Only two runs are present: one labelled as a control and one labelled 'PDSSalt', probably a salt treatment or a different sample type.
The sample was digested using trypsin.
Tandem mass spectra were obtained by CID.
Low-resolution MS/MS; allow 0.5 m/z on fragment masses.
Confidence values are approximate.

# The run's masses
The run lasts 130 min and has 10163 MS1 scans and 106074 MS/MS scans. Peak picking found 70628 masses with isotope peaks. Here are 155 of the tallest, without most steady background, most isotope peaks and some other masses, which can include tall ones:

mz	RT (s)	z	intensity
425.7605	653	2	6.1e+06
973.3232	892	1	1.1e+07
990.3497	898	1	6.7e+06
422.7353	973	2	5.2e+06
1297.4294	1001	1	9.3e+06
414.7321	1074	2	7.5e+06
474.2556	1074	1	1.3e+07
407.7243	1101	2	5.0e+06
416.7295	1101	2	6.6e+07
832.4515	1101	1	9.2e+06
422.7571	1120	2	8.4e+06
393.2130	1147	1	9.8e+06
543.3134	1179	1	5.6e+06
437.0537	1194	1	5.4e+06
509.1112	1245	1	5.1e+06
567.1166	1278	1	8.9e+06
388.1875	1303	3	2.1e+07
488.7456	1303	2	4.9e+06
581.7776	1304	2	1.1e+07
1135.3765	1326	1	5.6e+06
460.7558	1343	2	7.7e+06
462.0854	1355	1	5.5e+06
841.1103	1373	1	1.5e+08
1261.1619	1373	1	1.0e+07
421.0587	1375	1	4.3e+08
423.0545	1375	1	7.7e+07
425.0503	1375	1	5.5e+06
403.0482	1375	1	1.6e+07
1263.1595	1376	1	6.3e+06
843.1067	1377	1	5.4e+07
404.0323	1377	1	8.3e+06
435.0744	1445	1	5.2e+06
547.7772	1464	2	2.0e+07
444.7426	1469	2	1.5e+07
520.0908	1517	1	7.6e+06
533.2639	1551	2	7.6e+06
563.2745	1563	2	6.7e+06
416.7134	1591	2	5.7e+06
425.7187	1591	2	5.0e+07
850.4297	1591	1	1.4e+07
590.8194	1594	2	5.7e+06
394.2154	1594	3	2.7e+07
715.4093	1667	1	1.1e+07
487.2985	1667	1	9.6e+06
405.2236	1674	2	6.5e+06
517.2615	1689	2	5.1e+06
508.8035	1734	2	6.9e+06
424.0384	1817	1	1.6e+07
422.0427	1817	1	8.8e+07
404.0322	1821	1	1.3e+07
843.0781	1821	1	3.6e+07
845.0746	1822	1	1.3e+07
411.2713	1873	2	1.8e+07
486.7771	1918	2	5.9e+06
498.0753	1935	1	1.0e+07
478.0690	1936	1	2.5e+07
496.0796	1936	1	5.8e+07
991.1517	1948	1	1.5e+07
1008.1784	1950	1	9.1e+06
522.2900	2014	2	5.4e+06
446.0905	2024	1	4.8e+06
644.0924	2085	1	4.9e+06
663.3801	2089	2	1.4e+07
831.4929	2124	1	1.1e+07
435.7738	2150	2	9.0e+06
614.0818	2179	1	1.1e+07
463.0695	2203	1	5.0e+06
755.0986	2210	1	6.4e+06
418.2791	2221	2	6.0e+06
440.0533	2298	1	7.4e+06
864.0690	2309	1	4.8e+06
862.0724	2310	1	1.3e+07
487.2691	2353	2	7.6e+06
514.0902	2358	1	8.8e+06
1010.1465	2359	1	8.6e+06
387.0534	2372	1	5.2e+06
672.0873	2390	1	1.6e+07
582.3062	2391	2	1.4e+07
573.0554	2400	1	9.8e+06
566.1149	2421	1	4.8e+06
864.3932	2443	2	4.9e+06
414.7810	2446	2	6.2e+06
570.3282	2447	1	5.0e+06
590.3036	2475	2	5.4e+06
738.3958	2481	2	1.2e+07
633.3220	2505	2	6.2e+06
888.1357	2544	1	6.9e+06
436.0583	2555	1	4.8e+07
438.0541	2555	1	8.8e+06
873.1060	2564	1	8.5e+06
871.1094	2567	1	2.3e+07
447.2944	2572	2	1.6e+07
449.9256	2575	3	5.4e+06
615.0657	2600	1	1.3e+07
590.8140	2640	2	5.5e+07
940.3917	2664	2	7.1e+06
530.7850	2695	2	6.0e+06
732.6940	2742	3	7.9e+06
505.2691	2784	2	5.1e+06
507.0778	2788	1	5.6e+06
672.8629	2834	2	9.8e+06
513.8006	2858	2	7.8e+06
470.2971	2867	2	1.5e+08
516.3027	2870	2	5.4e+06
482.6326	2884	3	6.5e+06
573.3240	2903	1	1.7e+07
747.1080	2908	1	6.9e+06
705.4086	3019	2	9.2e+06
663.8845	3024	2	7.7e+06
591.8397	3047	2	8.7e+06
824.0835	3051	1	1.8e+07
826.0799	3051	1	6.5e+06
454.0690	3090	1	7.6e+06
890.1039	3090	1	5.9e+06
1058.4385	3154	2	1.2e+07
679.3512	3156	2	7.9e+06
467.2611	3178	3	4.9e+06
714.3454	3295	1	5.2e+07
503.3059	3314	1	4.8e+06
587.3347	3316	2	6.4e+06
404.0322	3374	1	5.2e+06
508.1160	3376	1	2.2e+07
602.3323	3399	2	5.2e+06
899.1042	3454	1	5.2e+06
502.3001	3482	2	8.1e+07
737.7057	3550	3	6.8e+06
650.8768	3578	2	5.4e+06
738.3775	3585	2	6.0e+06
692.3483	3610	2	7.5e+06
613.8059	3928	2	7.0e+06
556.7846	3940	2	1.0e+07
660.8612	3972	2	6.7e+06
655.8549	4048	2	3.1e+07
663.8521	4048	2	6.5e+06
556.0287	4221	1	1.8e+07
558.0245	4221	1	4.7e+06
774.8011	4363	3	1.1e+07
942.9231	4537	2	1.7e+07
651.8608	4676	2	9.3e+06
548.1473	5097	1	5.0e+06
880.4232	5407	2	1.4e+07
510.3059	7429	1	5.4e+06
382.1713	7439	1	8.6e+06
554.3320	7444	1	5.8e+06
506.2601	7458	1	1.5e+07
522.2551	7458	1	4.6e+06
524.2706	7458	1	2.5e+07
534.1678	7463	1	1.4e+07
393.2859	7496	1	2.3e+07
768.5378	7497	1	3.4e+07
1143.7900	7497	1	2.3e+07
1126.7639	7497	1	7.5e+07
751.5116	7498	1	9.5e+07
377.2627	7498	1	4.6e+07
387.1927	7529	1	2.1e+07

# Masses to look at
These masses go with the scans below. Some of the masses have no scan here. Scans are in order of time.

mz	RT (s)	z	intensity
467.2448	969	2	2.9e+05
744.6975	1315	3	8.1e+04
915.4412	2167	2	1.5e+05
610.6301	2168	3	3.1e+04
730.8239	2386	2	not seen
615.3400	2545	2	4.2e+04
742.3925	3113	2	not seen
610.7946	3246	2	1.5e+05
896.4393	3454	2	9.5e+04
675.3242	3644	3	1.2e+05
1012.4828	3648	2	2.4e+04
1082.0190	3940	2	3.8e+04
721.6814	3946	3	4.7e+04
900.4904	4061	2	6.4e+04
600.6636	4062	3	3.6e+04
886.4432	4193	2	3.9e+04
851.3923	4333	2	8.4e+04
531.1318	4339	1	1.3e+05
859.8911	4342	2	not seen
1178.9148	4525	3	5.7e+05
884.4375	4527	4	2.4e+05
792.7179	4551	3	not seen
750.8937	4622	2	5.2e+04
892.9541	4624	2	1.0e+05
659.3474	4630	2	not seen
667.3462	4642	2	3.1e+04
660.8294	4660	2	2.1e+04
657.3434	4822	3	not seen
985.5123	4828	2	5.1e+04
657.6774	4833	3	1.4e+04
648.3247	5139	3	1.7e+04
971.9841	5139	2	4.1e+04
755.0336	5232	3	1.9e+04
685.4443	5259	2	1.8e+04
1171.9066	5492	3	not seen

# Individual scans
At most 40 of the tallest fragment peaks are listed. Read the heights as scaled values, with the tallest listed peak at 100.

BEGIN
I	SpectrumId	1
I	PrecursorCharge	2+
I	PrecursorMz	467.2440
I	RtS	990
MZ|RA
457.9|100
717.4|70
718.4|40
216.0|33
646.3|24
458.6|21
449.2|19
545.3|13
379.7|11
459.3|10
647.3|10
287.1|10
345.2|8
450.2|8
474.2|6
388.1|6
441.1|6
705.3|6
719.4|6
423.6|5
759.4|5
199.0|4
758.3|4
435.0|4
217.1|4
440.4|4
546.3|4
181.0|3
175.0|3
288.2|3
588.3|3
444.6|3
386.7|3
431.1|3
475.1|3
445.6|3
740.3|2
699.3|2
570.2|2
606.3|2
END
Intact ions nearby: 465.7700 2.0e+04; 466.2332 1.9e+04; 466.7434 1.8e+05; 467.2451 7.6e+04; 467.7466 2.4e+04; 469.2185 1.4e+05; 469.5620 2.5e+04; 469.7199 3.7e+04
Assigned peaks:
175.0 → y(1) +R
288.2 → y(2) +I
345.2 → y(3) +G
474.2 → y(4) +E
545.3 → y(5) +A
646.3 → y(6) +T
717.4 → y(7) +A
216.0 → b(2) +SQ
287.1 → b(3) +A
388.1 → b(4) +T
459.3 → b(5) +A
588.3 → b(6) +E
758.3 → b(8) +GI
699.3 → y(7)-H2O
199.0 → b(2)-NH3
441.1 → b(5)-H2O
570.2 → b(6)-H2O
740.3 → b(8)-H2O
457.9 → prec-H2O²⁺
458.6 → prec-NH3²⁺
475.1 → y(4) iso1
546.3 → y(5) iso1
647.3 → y(6) iso1
718.4 → y(7) iso1
Ranking:
- SQATAEGIR isolated at M+1, probability 99%

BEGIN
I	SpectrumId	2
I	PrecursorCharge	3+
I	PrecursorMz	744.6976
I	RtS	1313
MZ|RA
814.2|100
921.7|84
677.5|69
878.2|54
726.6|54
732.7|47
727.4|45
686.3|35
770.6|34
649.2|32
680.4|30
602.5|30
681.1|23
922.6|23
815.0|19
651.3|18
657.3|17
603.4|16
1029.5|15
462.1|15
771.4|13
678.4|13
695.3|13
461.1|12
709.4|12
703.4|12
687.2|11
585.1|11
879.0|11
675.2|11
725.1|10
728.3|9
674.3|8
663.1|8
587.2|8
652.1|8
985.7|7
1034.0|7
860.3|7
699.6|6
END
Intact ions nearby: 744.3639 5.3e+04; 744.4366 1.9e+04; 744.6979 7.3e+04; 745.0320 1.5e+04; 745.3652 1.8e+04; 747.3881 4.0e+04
Assigned peaks:
585.1 → y(13)²⁺
649.2 → y(15)²⁺ +GA
677.5 → y(16)²⁺ +G
726.6 → y(17)²⁺ +V
770.6 → y(18)²⁺ +S
814.2 → y(19)²⁺ +S
878.2 → y(20)²⁺ +Q
921.7 → y(21)²⁺ +S
985.7 → y(22)²⁺ +Q
674.3 → b(7)-H2O
675.2 → b(7)-NH3
860.3 → b(9)-H2O
651.3 → y(7)-H2O or b(16)-H2O²⁺
Ranking:
- SSSQSQSSVGGAGAAGSRPATAGPR isolated at M+1, probability 90%

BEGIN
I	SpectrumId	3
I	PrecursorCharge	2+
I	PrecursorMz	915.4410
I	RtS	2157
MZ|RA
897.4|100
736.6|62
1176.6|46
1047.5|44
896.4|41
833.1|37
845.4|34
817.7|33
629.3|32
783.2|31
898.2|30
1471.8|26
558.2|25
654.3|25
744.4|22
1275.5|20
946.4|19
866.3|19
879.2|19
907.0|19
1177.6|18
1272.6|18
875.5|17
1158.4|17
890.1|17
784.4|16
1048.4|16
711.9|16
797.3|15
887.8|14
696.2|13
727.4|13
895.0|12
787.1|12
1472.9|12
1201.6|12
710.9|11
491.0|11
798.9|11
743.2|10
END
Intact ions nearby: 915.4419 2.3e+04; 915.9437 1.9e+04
Assigned peaks:
558.2 → y(6)
629.3 → y(7) +A
744.4 → y(8) +D
845.4 → y(9) +T
946.4 → y(10) +T
1047.5 → y(11) +T
1176.6 → y(12) +E
1275.5 → y(13) +V
1471.8 → y(15) +PV
736.6 → y(15)²⁺
654.3 → b(7)
783.2 → b(8) +E
1201.6 → b(12)
1272.6 → b(13) +A
866.3 → b(9)-H2O
727.4 → y(8)-NH3 or y(15)-H2O²⁺
784.4 → b(8) iso1
1048.4 → y(11) iso1
1177.6 → y(12) iso1
1472.9 → y(15) iso1
Ranking:
- ATADPVVETTTDAPAGDAK, probability 99%

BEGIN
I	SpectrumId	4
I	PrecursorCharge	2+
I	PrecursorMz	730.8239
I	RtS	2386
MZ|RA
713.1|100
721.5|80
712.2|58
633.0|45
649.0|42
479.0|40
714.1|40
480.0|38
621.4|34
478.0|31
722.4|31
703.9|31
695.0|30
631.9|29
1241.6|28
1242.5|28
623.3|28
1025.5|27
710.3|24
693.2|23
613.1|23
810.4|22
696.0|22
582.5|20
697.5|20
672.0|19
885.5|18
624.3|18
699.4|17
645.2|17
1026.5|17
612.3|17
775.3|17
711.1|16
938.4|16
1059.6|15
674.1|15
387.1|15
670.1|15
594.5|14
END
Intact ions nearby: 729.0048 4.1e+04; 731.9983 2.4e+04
Assigned peaks:
623.3 → y(5)
938.4 → y(8) +DTV
1025.5 → y(9) +S
1241.6 → y(11) +SE
621.4 → y(11)²⁺
710.3 → a(7)
721.5 → prec-H2O²⁺
1026.5 → y(9) iso1
1242.5 → y(11) iso1
Ranking:
- SMSESDTVDYVAR isolated at M+1, probability 70%

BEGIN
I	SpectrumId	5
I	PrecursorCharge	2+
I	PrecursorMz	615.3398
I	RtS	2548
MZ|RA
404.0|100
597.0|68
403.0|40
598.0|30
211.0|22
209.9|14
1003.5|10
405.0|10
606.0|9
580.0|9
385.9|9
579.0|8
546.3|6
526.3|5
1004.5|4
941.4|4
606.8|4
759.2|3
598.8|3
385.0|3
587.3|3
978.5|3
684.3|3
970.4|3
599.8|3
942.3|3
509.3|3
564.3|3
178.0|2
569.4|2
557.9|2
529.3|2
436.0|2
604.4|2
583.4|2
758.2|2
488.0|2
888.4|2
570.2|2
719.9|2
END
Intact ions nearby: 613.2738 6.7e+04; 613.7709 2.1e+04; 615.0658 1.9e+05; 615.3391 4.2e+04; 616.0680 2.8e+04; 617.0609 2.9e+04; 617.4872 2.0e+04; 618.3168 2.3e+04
Assigned peaks:
546.3 → y(5)
888.4 → y(8) +ENV
1003.5 → y(9) +D
684.3 → b(6)
970.4 → b(9) +SAQ
529.3 → y(5)-NH3
606.0 → prec-H2O²⁺
1004.5 → y(9) iso1
Ranking:
- LIDENVSAQLK, probability 90%

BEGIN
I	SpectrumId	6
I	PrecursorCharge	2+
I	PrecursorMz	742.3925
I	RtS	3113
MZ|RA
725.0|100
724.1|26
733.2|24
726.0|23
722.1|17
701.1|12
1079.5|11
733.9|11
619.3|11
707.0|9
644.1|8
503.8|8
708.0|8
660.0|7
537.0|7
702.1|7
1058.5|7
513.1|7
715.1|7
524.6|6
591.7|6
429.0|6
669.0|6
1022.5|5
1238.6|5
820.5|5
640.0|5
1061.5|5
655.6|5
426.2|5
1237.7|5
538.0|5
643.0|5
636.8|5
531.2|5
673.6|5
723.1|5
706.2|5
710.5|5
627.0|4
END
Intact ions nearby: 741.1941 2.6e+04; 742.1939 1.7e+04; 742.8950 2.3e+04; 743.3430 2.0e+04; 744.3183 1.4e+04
Assigned peaks:
820.5 → y(7)
1022.5 → y(9) +SD
1079.5 → y(10) +G
1237.7 → y(12) +SA
619.3 → y(12)²⁺
531.2 → b(6)-H2O
733.2 → prec-H2O²⁺
Ranking:
- VFSAGSDGQVILYK, probability 90%

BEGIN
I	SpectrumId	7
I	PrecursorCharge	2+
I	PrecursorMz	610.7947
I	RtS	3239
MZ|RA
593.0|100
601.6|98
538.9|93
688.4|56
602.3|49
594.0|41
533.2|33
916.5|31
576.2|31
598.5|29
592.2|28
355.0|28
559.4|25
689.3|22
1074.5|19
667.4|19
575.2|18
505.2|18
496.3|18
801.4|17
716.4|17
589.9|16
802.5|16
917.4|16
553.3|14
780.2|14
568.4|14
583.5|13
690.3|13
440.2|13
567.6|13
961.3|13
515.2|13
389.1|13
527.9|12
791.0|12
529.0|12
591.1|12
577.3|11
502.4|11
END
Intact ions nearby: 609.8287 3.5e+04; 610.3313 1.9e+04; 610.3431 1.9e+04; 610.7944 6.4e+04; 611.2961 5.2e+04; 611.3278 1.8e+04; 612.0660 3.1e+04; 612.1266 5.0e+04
Assigned peaks:
559.4 → y(5)
688.4 → y(6) +E
801.4 → y(7) +I
916.5 → y(8) +D
538.9 → y(9)²⁺ +C(cam)
533.2 → b(5)
961.3 → b(9)
1074.5 → b(10) +L
515.2 → b(5)-H2O
505.2 → a(5)
601.6 → prec-H2O²⁺
689.3 → y(6) iso1
917.4 → y(8) iso1
Ranking:
- GSC(cam)DIEDALLK, probability 99%

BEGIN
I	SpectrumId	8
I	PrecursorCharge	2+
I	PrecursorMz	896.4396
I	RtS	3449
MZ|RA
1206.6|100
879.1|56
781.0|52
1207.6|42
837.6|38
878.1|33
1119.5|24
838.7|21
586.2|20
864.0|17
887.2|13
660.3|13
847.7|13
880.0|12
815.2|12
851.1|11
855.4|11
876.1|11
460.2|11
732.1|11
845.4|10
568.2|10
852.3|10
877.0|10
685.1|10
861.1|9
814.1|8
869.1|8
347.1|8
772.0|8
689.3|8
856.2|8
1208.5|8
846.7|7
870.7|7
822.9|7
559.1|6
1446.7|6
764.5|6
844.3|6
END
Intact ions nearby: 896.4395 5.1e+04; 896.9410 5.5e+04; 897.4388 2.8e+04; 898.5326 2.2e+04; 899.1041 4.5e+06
Assigned peaks:
347.1 → y(3) +ATR
460.2 → y(4) +L
559.1 → y(5) +V
660.3 → y(6) +T
1119.5 → y(10)
1206.6 → y(11) +S
781.0 → y(15)²⁺
861.1 → y(16)²⁺ +C(cam)
586.2 → b(6)
772.0 → y(15)-H2O²⁺
568.2 → b(6)-H2O
815.2 → b(8)-H2O
1207.6 → y(11) iso1
Ranking:
- AC(cam)GPTVSC(cam)ADITVLATR, probability 99%

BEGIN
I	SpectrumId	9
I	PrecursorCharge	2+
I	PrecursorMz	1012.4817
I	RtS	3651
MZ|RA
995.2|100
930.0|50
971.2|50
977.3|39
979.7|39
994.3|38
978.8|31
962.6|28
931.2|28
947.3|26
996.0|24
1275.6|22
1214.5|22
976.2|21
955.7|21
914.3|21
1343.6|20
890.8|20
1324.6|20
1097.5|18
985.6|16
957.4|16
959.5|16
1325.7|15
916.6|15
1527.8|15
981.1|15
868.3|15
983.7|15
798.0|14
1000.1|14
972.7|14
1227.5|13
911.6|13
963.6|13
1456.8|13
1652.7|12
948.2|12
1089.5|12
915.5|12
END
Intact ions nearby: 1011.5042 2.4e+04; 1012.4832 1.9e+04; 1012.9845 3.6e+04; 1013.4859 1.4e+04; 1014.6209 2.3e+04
Assigned peaks:
1214.5 → y(10)
1343.6 → y(11) +E
1456.8 → y(12) +L
1527.8 → y(13) +A
955.7 → y(17)²⁺
911.6 → b(9)
Ranking:
- NVLAVALETDYSYDHADK, probability 90%

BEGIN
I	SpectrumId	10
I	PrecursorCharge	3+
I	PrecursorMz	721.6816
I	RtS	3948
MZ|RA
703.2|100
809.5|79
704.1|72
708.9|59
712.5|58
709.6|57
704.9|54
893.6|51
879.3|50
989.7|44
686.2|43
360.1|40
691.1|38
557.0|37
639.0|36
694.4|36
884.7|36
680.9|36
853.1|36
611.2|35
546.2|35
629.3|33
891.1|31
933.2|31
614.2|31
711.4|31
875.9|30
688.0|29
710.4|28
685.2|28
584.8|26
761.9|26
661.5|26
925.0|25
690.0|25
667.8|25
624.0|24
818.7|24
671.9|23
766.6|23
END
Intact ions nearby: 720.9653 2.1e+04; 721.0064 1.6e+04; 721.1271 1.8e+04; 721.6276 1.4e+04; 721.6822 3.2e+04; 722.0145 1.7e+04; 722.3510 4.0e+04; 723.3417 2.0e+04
Assigned peaks:
360.1 → y(3) +GQR
546.2 → y(5) +SV
933.2 → y(18)²⁺
989.7 → y(19)²⁺ +L
614.2 → b(13)²⁺
809.5 → b(16)²⁺ +ENF
853.1 → b(17)²⁺ +S
893.6 → b(18)-H2O²⁺
Ranking:
- NALGLDAEVSEAGENFSVGQR, probability 90%

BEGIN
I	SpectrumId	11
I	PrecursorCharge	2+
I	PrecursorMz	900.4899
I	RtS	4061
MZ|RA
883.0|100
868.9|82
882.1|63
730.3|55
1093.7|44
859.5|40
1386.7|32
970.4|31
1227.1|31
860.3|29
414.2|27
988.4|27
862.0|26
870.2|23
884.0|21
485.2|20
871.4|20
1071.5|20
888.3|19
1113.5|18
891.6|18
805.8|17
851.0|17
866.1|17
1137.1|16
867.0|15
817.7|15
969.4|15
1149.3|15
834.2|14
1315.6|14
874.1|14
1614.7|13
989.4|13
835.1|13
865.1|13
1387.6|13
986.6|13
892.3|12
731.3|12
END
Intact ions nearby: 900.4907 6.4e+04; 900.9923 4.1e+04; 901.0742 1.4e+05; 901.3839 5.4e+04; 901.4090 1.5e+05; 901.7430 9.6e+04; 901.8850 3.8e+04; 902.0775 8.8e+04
Assigned peaks:
485.2 → y(5)
970.4 → y(10)
1071.5 → y(11) +T
1386.7 → y(14) +TTI
1315.6 → b(13)
1113.5 → b(11)-H2O
988.4 → a(10)
414.2 → b(4) or y(4)
891.6 → prec-H2O²⁺
1387.6 → y(14) iso1
Ranking:
- SNVITTITADDLAAPGLK, probability 50%

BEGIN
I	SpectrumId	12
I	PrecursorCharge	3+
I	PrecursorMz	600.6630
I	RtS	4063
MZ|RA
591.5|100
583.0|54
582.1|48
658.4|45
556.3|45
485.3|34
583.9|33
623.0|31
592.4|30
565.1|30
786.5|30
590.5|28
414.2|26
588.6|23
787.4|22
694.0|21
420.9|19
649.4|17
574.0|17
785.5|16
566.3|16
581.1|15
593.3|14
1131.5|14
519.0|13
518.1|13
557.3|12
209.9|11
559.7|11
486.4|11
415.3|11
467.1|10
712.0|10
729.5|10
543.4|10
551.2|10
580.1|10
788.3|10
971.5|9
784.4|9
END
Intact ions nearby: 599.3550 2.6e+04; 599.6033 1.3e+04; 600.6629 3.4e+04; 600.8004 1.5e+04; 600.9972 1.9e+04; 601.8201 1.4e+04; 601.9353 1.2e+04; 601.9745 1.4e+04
Assigned peaks:
485.3 → y(5)
556.3 → y(6) +A
784.4 → y(8) +DL
729.5 → b(7)
1131.5 → b(11)
623.0 → b(12)²⁺ +L
658.4 → b(13)²⁺ +A
649.4 → b(13)-H2O²⁺
414.2 → y(4) or b(4)
694.0 → y(14)²⁺ or b(14)²⁺
486.4 → y(5) iso1
557.3 → y(6) iso1
Ranking:
- SNVITTITADDLAAPGLK, probability 90%

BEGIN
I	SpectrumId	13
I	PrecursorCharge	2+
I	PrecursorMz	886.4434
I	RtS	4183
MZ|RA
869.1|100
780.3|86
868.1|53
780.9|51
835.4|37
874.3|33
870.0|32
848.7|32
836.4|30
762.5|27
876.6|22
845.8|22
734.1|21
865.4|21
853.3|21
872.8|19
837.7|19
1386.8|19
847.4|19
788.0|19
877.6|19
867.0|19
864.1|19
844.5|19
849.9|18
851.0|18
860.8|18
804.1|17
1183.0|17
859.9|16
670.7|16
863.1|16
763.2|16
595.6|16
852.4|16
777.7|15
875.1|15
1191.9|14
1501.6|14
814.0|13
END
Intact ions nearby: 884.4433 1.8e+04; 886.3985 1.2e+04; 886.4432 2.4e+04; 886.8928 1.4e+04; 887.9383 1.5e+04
Assigned peaks:
780.3 → y(14)²⁺
1386.8 → b(13)
874.3 → y(7)-NH3
Ranking:
- VLPALANAMDDFQNPR, probability 60%

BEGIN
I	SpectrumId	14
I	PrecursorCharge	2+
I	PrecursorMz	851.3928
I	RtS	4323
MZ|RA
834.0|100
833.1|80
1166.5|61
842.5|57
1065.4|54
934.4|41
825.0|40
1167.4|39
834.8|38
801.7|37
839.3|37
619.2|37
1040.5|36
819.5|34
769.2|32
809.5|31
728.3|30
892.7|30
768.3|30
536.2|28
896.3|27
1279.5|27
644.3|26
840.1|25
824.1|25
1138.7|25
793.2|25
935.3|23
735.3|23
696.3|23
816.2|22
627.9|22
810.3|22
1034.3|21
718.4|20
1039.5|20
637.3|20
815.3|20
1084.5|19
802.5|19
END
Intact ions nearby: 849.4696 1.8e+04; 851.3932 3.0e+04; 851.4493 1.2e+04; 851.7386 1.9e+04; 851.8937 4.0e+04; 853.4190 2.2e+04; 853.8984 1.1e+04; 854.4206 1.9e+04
Assigned peaks:
619.2 → y(5)
718.4 → y(6) +V
819.5 → y(7) +T
934.4 → y(8) +D
1065.4 → y(9) +M
1166.5 → y(10) +T
1279.5 → y(11) +I
536.2 → b(5)
637.3 → b(6) +T
768.3 → b(7) +M
842.5 → prec-H2O²⁺
935.3 → y(8) iso1
1167.4 → y(10) iso1
Ranking:
- GFAFITMDTVEDAER, probability 99%

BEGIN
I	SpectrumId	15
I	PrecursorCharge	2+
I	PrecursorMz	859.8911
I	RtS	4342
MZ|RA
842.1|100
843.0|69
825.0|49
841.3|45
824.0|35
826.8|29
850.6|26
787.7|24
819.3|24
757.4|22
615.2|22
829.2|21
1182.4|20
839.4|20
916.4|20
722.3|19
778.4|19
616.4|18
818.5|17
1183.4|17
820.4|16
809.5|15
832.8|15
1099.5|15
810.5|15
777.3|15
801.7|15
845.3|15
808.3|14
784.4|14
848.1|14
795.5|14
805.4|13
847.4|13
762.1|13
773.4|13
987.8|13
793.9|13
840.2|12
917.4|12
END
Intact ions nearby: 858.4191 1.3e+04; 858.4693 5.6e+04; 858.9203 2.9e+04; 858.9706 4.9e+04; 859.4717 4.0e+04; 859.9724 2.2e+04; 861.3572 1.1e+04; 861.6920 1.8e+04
Assigned peaks:
819.3 → y(7)
1182.4 → y(10) +TM(ox)D
757.4 → y(13)²⁺ +AFI
784.4 → b(7)
1099.5 → b(10) +DTV
850.6 → prec-H2O²⁺
820.4 → y(7) iso1
1183.4 → y(10) iso1
Ranking:
- GFAFITM(ox)DTVEDAER isolated at M+1, probability 60%

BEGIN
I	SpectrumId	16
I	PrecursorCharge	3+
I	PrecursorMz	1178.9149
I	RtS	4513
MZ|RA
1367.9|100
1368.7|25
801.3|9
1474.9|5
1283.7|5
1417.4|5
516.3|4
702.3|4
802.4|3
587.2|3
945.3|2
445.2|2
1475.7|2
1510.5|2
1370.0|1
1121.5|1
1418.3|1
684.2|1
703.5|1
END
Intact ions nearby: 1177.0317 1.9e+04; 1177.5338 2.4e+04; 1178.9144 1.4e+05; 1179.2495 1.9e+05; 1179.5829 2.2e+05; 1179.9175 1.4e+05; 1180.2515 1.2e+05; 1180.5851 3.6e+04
Assigned peaks:
1367.9 → y(28)²⁺
1417.4 → y(29)²⁺ +V
1474.9 → y(30)²⁺ +D
445.2 → b(4)
516.3 → b(5) +A
587.2 → b(6) +A
702.3 → b(7) +D
801.3 → b(8) +V
802.4 → b(8) iso1
Ranking:
- (ac)-STDVAADVPAPEVEVTADPVVETTAEAAAGDAKPAK, probability 60%

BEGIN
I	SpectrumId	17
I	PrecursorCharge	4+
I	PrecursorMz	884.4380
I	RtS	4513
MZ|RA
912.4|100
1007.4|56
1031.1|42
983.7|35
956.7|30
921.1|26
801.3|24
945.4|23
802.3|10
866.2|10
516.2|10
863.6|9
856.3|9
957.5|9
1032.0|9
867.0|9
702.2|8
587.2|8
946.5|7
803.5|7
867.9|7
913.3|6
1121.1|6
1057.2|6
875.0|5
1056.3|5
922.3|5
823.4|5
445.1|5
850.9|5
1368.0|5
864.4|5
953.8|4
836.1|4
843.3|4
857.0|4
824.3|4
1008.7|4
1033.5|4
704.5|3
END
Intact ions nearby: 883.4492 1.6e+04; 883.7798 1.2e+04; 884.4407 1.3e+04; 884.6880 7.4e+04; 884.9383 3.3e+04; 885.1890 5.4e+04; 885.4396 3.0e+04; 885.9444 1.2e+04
Assigned peaks:
863.6 → y(18)²⁺
921.1 → y(19)²⁺ +D
956.7 → y(20)²⁺ +A
1121.1 → y(23)²⁺ +EVT
856.3 → y(26)³⁺ +PEV
1368.0 → y(28)²⁺ +PA
912.4 → y(28)³⁺
983.7 → y(30)³⁺ +DV
1031.1 → y(32)³⁺ +AA
445.1 → b(4)
516.2 → b(5) +A
587.2 → b(6) +A
702.2 → b(7) +D
801.3 → b(8) +V
1007.4 → y(21)²⁺ or y(31)³⁺
802.3 → b(8) iso1
Ranking:
- (ac)-STDVAADVPAPEVEVTADPVVETTAEAAAGDAKPAK, probability 90%

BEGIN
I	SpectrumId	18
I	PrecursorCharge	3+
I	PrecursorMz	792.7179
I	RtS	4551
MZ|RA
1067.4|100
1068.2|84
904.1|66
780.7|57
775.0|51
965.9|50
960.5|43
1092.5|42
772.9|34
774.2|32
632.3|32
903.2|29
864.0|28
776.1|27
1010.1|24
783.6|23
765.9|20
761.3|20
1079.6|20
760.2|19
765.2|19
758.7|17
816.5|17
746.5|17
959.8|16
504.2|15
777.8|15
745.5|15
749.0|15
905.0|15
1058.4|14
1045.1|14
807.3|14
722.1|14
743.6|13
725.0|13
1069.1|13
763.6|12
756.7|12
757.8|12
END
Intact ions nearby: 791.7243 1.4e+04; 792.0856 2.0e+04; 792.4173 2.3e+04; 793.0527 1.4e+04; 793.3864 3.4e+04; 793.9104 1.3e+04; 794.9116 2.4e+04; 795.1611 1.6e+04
Assigned peaks:
504.2 → y(4)
632.3 → y(5) +Q
745.5 → y(6) +L
775.0 → y(13)²⁺
772.9 → b(15)²⁺
1045.1 → b(20)²⁺
864.0 → b(17)-H2O²⁺
1092.5 → b(21)-H2O²⁺
816.5 → b(16)²⁺ or y(14)-H2O²⁺
Ranking:
- TVGAVAEVTEEEAEESLQDTIR, probability 60%

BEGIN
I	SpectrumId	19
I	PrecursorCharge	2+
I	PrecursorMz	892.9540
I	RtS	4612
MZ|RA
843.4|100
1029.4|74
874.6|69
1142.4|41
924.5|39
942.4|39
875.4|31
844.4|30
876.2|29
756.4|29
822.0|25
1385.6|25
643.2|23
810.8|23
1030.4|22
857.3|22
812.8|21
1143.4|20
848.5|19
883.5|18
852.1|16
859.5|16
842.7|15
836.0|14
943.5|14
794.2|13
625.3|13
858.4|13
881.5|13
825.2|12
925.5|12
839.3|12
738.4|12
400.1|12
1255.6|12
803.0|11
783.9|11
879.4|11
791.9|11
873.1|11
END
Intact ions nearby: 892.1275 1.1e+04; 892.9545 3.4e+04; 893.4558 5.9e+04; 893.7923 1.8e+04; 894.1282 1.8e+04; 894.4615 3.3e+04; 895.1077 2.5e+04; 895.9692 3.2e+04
Assigned peaks:
400.1 → y(5)
1029.4 → y(14)
1142.4 → y(15) +L
1255.6 → y(16) +I
643.2 → b(6)
756.4 → b(7) +L
1385.6 → b(16)
625.3 → b(6)-H2O
738.4 → b(7)-H2O
924.5 → b(9)-H2O
843.4 → y(12) or b(8)
942.4 → y(13) or b(9)
925.5 → b(9)-H2O iso1
1030.4 → y(14) iso1
1143.4 → y(15) iso1
Ranking:
- SVDDLILSVGSGGGGAPAAAA, probability 90%

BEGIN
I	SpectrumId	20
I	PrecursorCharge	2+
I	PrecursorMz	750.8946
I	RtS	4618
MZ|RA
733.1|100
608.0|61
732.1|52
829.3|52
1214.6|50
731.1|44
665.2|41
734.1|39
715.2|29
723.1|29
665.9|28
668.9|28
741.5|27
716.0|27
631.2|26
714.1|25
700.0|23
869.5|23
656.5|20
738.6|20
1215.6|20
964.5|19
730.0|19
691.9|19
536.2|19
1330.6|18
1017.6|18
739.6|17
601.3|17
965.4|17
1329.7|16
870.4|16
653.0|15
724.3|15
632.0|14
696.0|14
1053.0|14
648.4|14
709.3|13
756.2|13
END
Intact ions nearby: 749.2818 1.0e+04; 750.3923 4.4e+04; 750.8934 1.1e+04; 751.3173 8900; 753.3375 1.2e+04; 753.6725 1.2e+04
Assigned peaks:
536.2 → y(4)
756.2 → y(6) +GY
869.5 → y(7) +L
1214.6 → y(10) +PTF
608.0 → y(10)²⁺
1329.7 → y(11) +D
665.2 → y(11)²⁺
631.2 → b(6)
964.5 → b(9) +LGY
741.5 → prec-H2O²⁺
870.4 → y(7) iso1
1215.6 → y(10) iso1
Ranking:
- VADPTFLGYFIEK isolated at M+1, probability 60%

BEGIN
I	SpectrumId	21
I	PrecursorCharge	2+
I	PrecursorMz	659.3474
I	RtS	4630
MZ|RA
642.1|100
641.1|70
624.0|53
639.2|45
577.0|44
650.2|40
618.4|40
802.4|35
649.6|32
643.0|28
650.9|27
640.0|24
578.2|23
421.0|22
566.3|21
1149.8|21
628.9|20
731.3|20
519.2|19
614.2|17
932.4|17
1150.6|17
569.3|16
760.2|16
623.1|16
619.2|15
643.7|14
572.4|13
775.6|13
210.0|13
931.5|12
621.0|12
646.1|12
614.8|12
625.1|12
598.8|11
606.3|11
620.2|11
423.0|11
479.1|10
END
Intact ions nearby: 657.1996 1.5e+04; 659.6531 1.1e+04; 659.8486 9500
Assigned peaks:
519.2 → y(5)
618.4 → y(6) +V
731.3 → y(7) +L
802.4 → y(8) +A
931.5 → y(9) +E
1149.8 → y(11) +SM
624.0 → y(12)²⁺ +P
569.3 → b(6)-H2O
650.2 → prec-H2O²⁺
619.2 → y(6) iso1
1150.6 → y(11) iso1
Ranking:
- APSMEALVAGMLK, probability 99%

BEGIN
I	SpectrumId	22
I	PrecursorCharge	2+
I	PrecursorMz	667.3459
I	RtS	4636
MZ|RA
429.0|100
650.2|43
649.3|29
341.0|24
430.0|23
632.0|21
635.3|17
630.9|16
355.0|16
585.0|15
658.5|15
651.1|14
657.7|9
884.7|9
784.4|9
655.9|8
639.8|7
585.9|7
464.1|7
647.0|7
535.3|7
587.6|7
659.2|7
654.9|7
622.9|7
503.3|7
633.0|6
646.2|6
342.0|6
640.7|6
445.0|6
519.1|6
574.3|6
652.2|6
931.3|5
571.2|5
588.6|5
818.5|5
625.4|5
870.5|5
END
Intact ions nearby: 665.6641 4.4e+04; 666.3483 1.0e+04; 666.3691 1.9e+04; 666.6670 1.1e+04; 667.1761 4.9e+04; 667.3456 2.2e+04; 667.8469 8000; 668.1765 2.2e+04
Relative to scan 21, this peptide measures about 16.00 Da heavier. Moved by the same mass, divided by the ion's charge: scan 21's y(5) to 535.3, y(8) to 818.5, y(12)²⁺ to 632.0.
Assigned peaks:
464.1 → y(4)
535.3 → y(5) +A
818.5 → y(8) +ALV
632.0 → y(12)²⁺
870.5 → b(9)
658.5 → prec-H2O²⁺
Ranking:
- APSMEALVAGM(ox)LK, probability 90%

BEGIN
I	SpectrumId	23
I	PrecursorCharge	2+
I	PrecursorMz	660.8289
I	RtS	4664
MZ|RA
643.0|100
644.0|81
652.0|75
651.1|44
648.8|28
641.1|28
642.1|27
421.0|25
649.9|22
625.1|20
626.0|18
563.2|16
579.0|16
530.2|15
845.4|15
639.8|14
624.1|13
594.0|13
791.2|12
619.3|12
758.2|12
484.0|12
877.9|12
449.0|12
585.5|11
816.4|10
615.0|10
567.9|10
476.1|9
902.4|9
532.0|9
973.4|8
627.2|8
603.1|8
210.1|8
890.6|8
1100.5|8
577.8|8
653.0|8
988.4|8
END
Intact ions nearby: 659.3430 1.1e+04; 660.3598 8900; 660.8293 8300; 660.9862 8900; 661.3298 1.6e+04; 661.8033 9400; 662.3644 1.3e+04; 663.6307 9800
Assigned peaks:
530.2 → y(5)
758.2 → y(7) +PM
845.4 → y(8) +S
902.4 → y(9) +G
973.4 → y(10) +A
476.1 → b(5)
563.2 → b(6) +S
791.2 → b(8) +PM
1100.5 → b(11) +PVL
652.0 → prec-H2O²⁺
Ranking:
- SFLAGSPMPVLSD, probability 99%

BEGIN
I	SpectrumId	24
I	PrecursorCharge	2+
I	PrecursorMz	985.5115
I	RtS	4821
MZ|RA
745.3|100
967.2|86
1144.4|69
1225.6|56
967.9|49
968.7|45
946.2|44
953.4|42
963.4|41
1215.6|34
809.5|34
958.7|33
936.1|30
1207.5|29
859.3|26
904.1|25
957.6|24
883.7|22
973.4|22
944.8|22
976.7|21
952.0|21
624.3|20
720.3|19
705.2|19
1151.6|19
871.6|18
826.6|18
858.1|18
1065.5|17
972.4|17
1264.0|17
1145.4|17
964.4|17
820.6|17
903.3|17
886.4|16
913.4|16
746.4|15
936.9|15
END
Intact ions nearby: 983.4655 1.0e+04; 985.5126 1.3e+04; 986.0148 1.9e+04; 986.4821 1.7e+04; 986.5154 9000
Assigned peaks:
745.3 → y(7)
859.3 → y(8) +N
972.4 → y(9) +L
1144.4 → y(11) +GD
1215.6 → y(12) +A
826.6 → b(8)
1225.6 → b(12)
624.3 → b(6)-H2O
809.5 → b(8)-NH3
1207.5 → b(12)-H2O
976.7 → prec-H2O²⁺
746.4 → y(7) iso1
1145.4 → y(11) iso1
Ranking:
- STILNLLAGDLNPSEGEAR, probability 90%

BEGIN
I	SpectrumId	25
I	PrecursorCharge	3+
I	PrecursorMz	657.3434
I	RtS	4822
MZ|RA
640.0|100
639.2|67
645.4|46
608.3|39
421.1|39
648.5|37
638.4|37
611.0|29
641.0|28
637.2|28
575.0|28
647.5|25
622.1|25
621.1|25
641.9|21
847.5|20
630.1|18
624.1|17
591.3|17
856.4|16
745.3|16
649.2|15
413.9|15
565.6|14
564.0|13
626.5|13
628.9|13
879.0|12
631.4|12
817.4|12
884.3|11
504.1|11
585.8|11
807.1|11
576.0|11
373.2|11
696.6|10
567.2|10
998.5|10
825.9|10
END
Assigned peaks:
648.5 → y(6)
745.3 → y(7) +P
373.2 → y(7)²⁺
608.3 → y(12)²⁺
998.5 → b(10)
696.6 → b(14)-H2O²⁺
Ranking:
- STILNLLAGDLNPSEGEAR, probability 90%

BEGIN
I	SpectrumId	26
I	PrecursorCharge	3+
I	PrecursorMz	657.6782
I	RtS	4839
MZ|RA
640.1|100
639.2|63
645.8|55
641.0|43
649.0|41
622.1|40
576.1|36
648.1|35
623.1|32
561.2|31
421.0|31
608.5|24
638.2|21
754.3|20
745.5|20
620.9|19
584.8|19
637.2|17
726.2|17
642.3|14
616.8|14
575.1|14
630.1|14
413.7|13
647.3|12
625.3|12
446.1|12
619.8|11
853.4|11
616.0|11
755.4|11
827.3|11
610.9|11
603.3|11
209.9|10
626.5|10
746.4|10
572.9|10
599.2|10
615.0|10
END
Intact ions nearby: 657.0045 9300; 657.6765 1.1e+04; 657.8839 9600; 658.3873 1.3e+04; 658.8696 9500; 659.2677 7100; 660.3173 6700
Assigned peaks:
561.2 → y(5)
648.1 → y(6) +S
745.5 → y(7) +P
572.9 → y(11)²⁺
608.5 → y(12)²⁺ +A
642.3 → b(6)
625.3 → b(6)-NH3
746.4 → y(7) iso1
Ranking:
- STILNLLAGDLNPSEGEAR isolated at M+1, probability 90%

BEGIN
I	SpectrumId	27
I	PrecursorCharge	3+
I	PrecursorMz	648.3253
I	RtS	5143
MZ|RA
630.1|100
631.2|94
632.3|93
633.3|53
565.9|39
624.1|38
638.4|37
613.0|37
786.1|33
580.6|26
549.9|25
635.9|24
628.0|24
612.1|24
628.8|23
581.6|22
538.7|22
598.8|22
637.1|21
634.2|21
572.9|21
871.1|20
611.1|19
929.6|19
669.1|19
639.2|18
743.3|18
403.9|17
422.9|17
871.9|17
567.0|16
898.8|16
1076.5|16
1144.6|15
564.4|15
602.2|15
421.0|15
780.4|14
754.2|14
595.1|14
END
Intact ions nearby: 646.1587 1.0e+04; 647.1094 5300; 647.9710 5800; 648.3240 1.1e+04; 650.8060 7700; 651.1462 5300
Assigned peaks:
780.4 → y(7)
564.4 → y(10)²⁺ +IFS
538.7 → b(10)²⁺
898.8 → b(17)²⁺
1144.6 → b(11)-H2O
572.9 → b(11)-H2O²⁺
Ranking:
- SPLPSLGYIFSFGEDNAK isolated at M+1, probability 60%

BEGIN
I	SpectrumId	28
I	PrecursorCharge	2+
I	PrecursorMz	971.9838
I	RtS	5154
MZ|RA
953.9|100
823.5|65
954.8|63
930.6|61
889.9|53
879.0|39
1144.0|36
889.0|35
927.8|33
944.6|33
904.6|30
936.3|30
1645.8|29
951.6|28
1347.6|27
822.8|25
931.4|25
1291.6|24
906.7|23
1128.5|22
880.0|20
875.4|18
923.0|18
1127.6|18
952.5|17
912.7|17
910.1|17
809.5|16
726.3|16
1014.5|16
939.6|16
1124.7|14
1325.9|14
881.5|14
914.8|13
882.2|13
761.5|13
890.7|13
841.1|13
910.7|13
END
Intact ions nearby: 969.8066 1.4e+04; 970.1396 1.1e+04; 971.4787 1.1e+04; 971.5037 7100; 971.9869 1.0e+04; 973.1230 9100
Assigned peaks:
1014.5 → y(9)
1127.6 → y(10) +I
1347.6 → y(12) +GY
927.8 → y(17)²⁺
1291.6 → b(12)-H2O
Ranking:
- SPLPSLGYIFSFGEDNAK isolated at M+1, probability 75%

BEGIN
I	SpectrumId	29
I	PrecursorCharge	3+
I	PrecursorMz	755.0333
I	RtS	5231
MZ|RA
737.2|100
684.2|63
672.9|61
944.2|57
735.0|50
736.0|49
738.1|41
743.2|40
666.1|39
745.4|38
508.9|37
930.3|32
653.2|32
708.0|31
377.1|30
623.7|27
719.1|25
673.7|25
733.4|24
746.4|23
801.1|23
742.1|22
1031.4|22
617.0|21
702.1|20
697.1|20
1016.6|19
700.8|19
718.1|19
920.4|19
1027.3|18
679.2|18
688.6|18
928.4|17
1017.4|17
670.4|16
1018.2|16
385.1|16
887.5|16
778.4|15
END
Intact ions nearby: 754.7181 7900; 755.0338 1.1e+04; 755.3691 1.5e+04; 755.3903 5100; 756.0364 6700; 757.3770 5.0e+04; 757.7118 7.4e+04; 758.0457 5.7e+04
Assigned peaks:
377.1 → y(3) +SDR
653.2 → y(5) +YI
1031.4 → y(8) +SYQ
708.0 → y(12)²⁺
743.2 → y(13)²⁺ +A
679.2 → b(6)
778.4 → b(7) +V
920.4 → b(9) +AA
617.0 → b(12)²⁺ +AQL
742.1 → b(14)²⁺ +SY
887.5 → b(16)²⁺ +QY
944.2 → y(7) or b(17)²⁺
Ranking:
- YTDDALVAAAQLSYQYISDR, probability 90%

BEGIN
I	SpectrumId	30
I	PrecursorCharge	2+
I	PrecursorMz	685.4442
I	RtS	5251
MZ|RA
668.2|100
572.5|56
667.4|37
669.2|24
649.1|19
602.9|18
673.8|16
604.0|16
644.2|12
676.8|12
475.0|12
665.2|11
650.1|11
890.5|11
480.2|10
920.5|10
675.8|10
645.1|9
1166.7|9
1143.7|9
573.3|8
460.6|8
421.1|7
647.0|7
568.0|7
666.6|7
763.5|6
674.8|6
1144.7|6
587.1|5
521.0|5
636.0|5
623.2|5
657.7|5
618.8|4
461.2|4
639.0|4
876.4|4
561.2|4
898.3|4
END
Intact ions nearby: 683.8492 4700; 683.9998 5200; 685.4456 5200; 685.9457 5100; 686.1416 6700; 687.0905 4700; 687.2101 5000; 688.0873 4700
Assigned peaks:
480.2 → y(4)
763.5 → y(7) +GLL
876.4 → y(8) +L
1143.7 → y(11) +PVA
572.5 → y(11)²⁺
890.5 → b(9)
1166.7 → b(11) +YL
1144.7 → y(11) iso1
Ranking:
- LLPVALGLLYLGK, probability 90%

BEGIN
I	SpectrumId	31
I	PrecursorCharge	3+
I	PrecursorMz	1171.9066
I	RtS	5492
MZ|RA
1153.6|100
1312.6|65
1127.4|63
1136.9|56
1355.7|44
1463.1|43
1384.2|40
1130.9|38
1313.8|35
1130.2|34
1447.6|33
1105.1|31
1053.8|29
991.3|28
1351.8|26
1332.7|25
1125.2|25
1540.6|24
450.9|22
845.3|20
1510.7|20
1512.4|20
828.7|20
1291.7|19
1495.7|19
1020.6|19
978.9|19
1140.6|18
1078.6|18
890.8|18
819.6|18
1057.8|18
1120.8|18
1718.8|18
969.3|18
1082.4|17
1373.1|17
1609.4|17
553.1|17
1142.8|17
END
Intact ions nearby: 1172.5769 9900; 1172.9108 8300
Assigned peaks:
1312.6 → y(12)
890.8 → y(17)²⁺
969.3 → y(19)²⁺ +AS
1127.4 → y(21)²⁺ +WE
1355.7 → y(25)²⁺
1384.2 → y(26)²⁺ +G
1512.4 → y(28)²⁺ +EQ
1447.6 → b(12) or y(27)²⁺
Ranking:
- DPDYEQGETLLWEASGSPLIPLSEFSHPSIAK, probability 90%

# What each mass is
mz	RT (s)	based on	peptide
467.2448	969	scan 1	SQATAEGIR isolated at M+1
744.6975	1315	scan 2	SSSQSQSSVGGAGAAGSRPATAGPR isolated at M+1
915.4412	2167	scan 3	ATADPVVETTTDAPAGDAK
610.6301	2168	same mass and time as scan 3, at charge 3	ATADPVVETTTDAPAGDAK
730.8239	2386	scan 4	SMSESDTVDYVAR isolated at M+1 (uncertain)
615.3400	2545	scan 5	LIDENVSAQLK
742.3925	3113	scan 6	VFSAGSDGQVILYK
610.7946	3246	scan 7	GSC(cam)DIEDALLK
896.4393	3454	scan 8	AC(cam)GPTVSC(cam)ADITVLATR
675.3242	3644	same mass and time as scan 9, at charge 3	NVLAVALETDYSYDHADK
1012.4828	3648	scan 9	NVLAVALETDYSYDHADK
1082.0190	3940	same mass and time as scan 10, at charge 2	NALGLDAEVSEAGENFSVGQR
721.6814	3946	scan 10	NALGLDAEVSEAGENFSVGQR
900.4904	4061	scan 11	SNVITTITADDLAAPGLK (uncertain)
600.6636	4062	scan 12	SNVITTITADDLAAPGLK
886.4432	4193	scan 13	VLPALANAMDDFQNPR (uncertain)
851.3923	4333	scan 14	GFAFITMDTVEDAER
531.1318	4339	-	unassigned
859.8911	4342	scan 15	GFAFITM(ox)DTVEDAER isolated at M+1 (uncertain)
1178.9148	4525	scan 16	(ac)-STDVAADVPAPEVEVTADPVVETTAEAAAGDAKPAK (uncertain)
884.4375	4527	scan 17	(ac)-STDVAADVPAPEVEVTADPVVETTAEAAAGDAKPAK
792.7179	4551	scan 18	TVGAVAEVTEEEAEESLQDTIR (uncertain)
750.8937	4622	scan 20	VADPTFLGYFIEK isolated at M+1 (uncertain)
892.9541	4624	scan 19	SVDDLILSVGSGGGGAPAAAA
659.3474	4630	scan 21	APSMEALVAGMLK
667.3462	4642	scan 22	APSMEALVAGM(ox)LK
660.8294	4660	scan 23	SFLAGSPMPVLSD
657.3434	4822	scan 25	STILNLLAGDLNPSEGEAR
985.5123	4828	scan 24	STILNLLAGDLNPSEGEAR
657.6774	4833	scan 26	STILNLLAGDLNPSEGEAR isolated at M+1
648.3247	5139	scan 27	SPLPSLGYIFSFGEDNAK isolated at M+1 (uncertain)
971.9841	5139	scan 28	SPLPSLGYIFSFGEDNAK isolated at M+1 (uncertain)
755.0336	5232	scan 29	YTDDALVAAAQLSYQYISDR
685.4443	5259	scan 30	LLPVALGLLYLGK
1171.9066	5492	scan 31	DPDYEQGETLLWEASGSPLIPLSEFSHPSIAK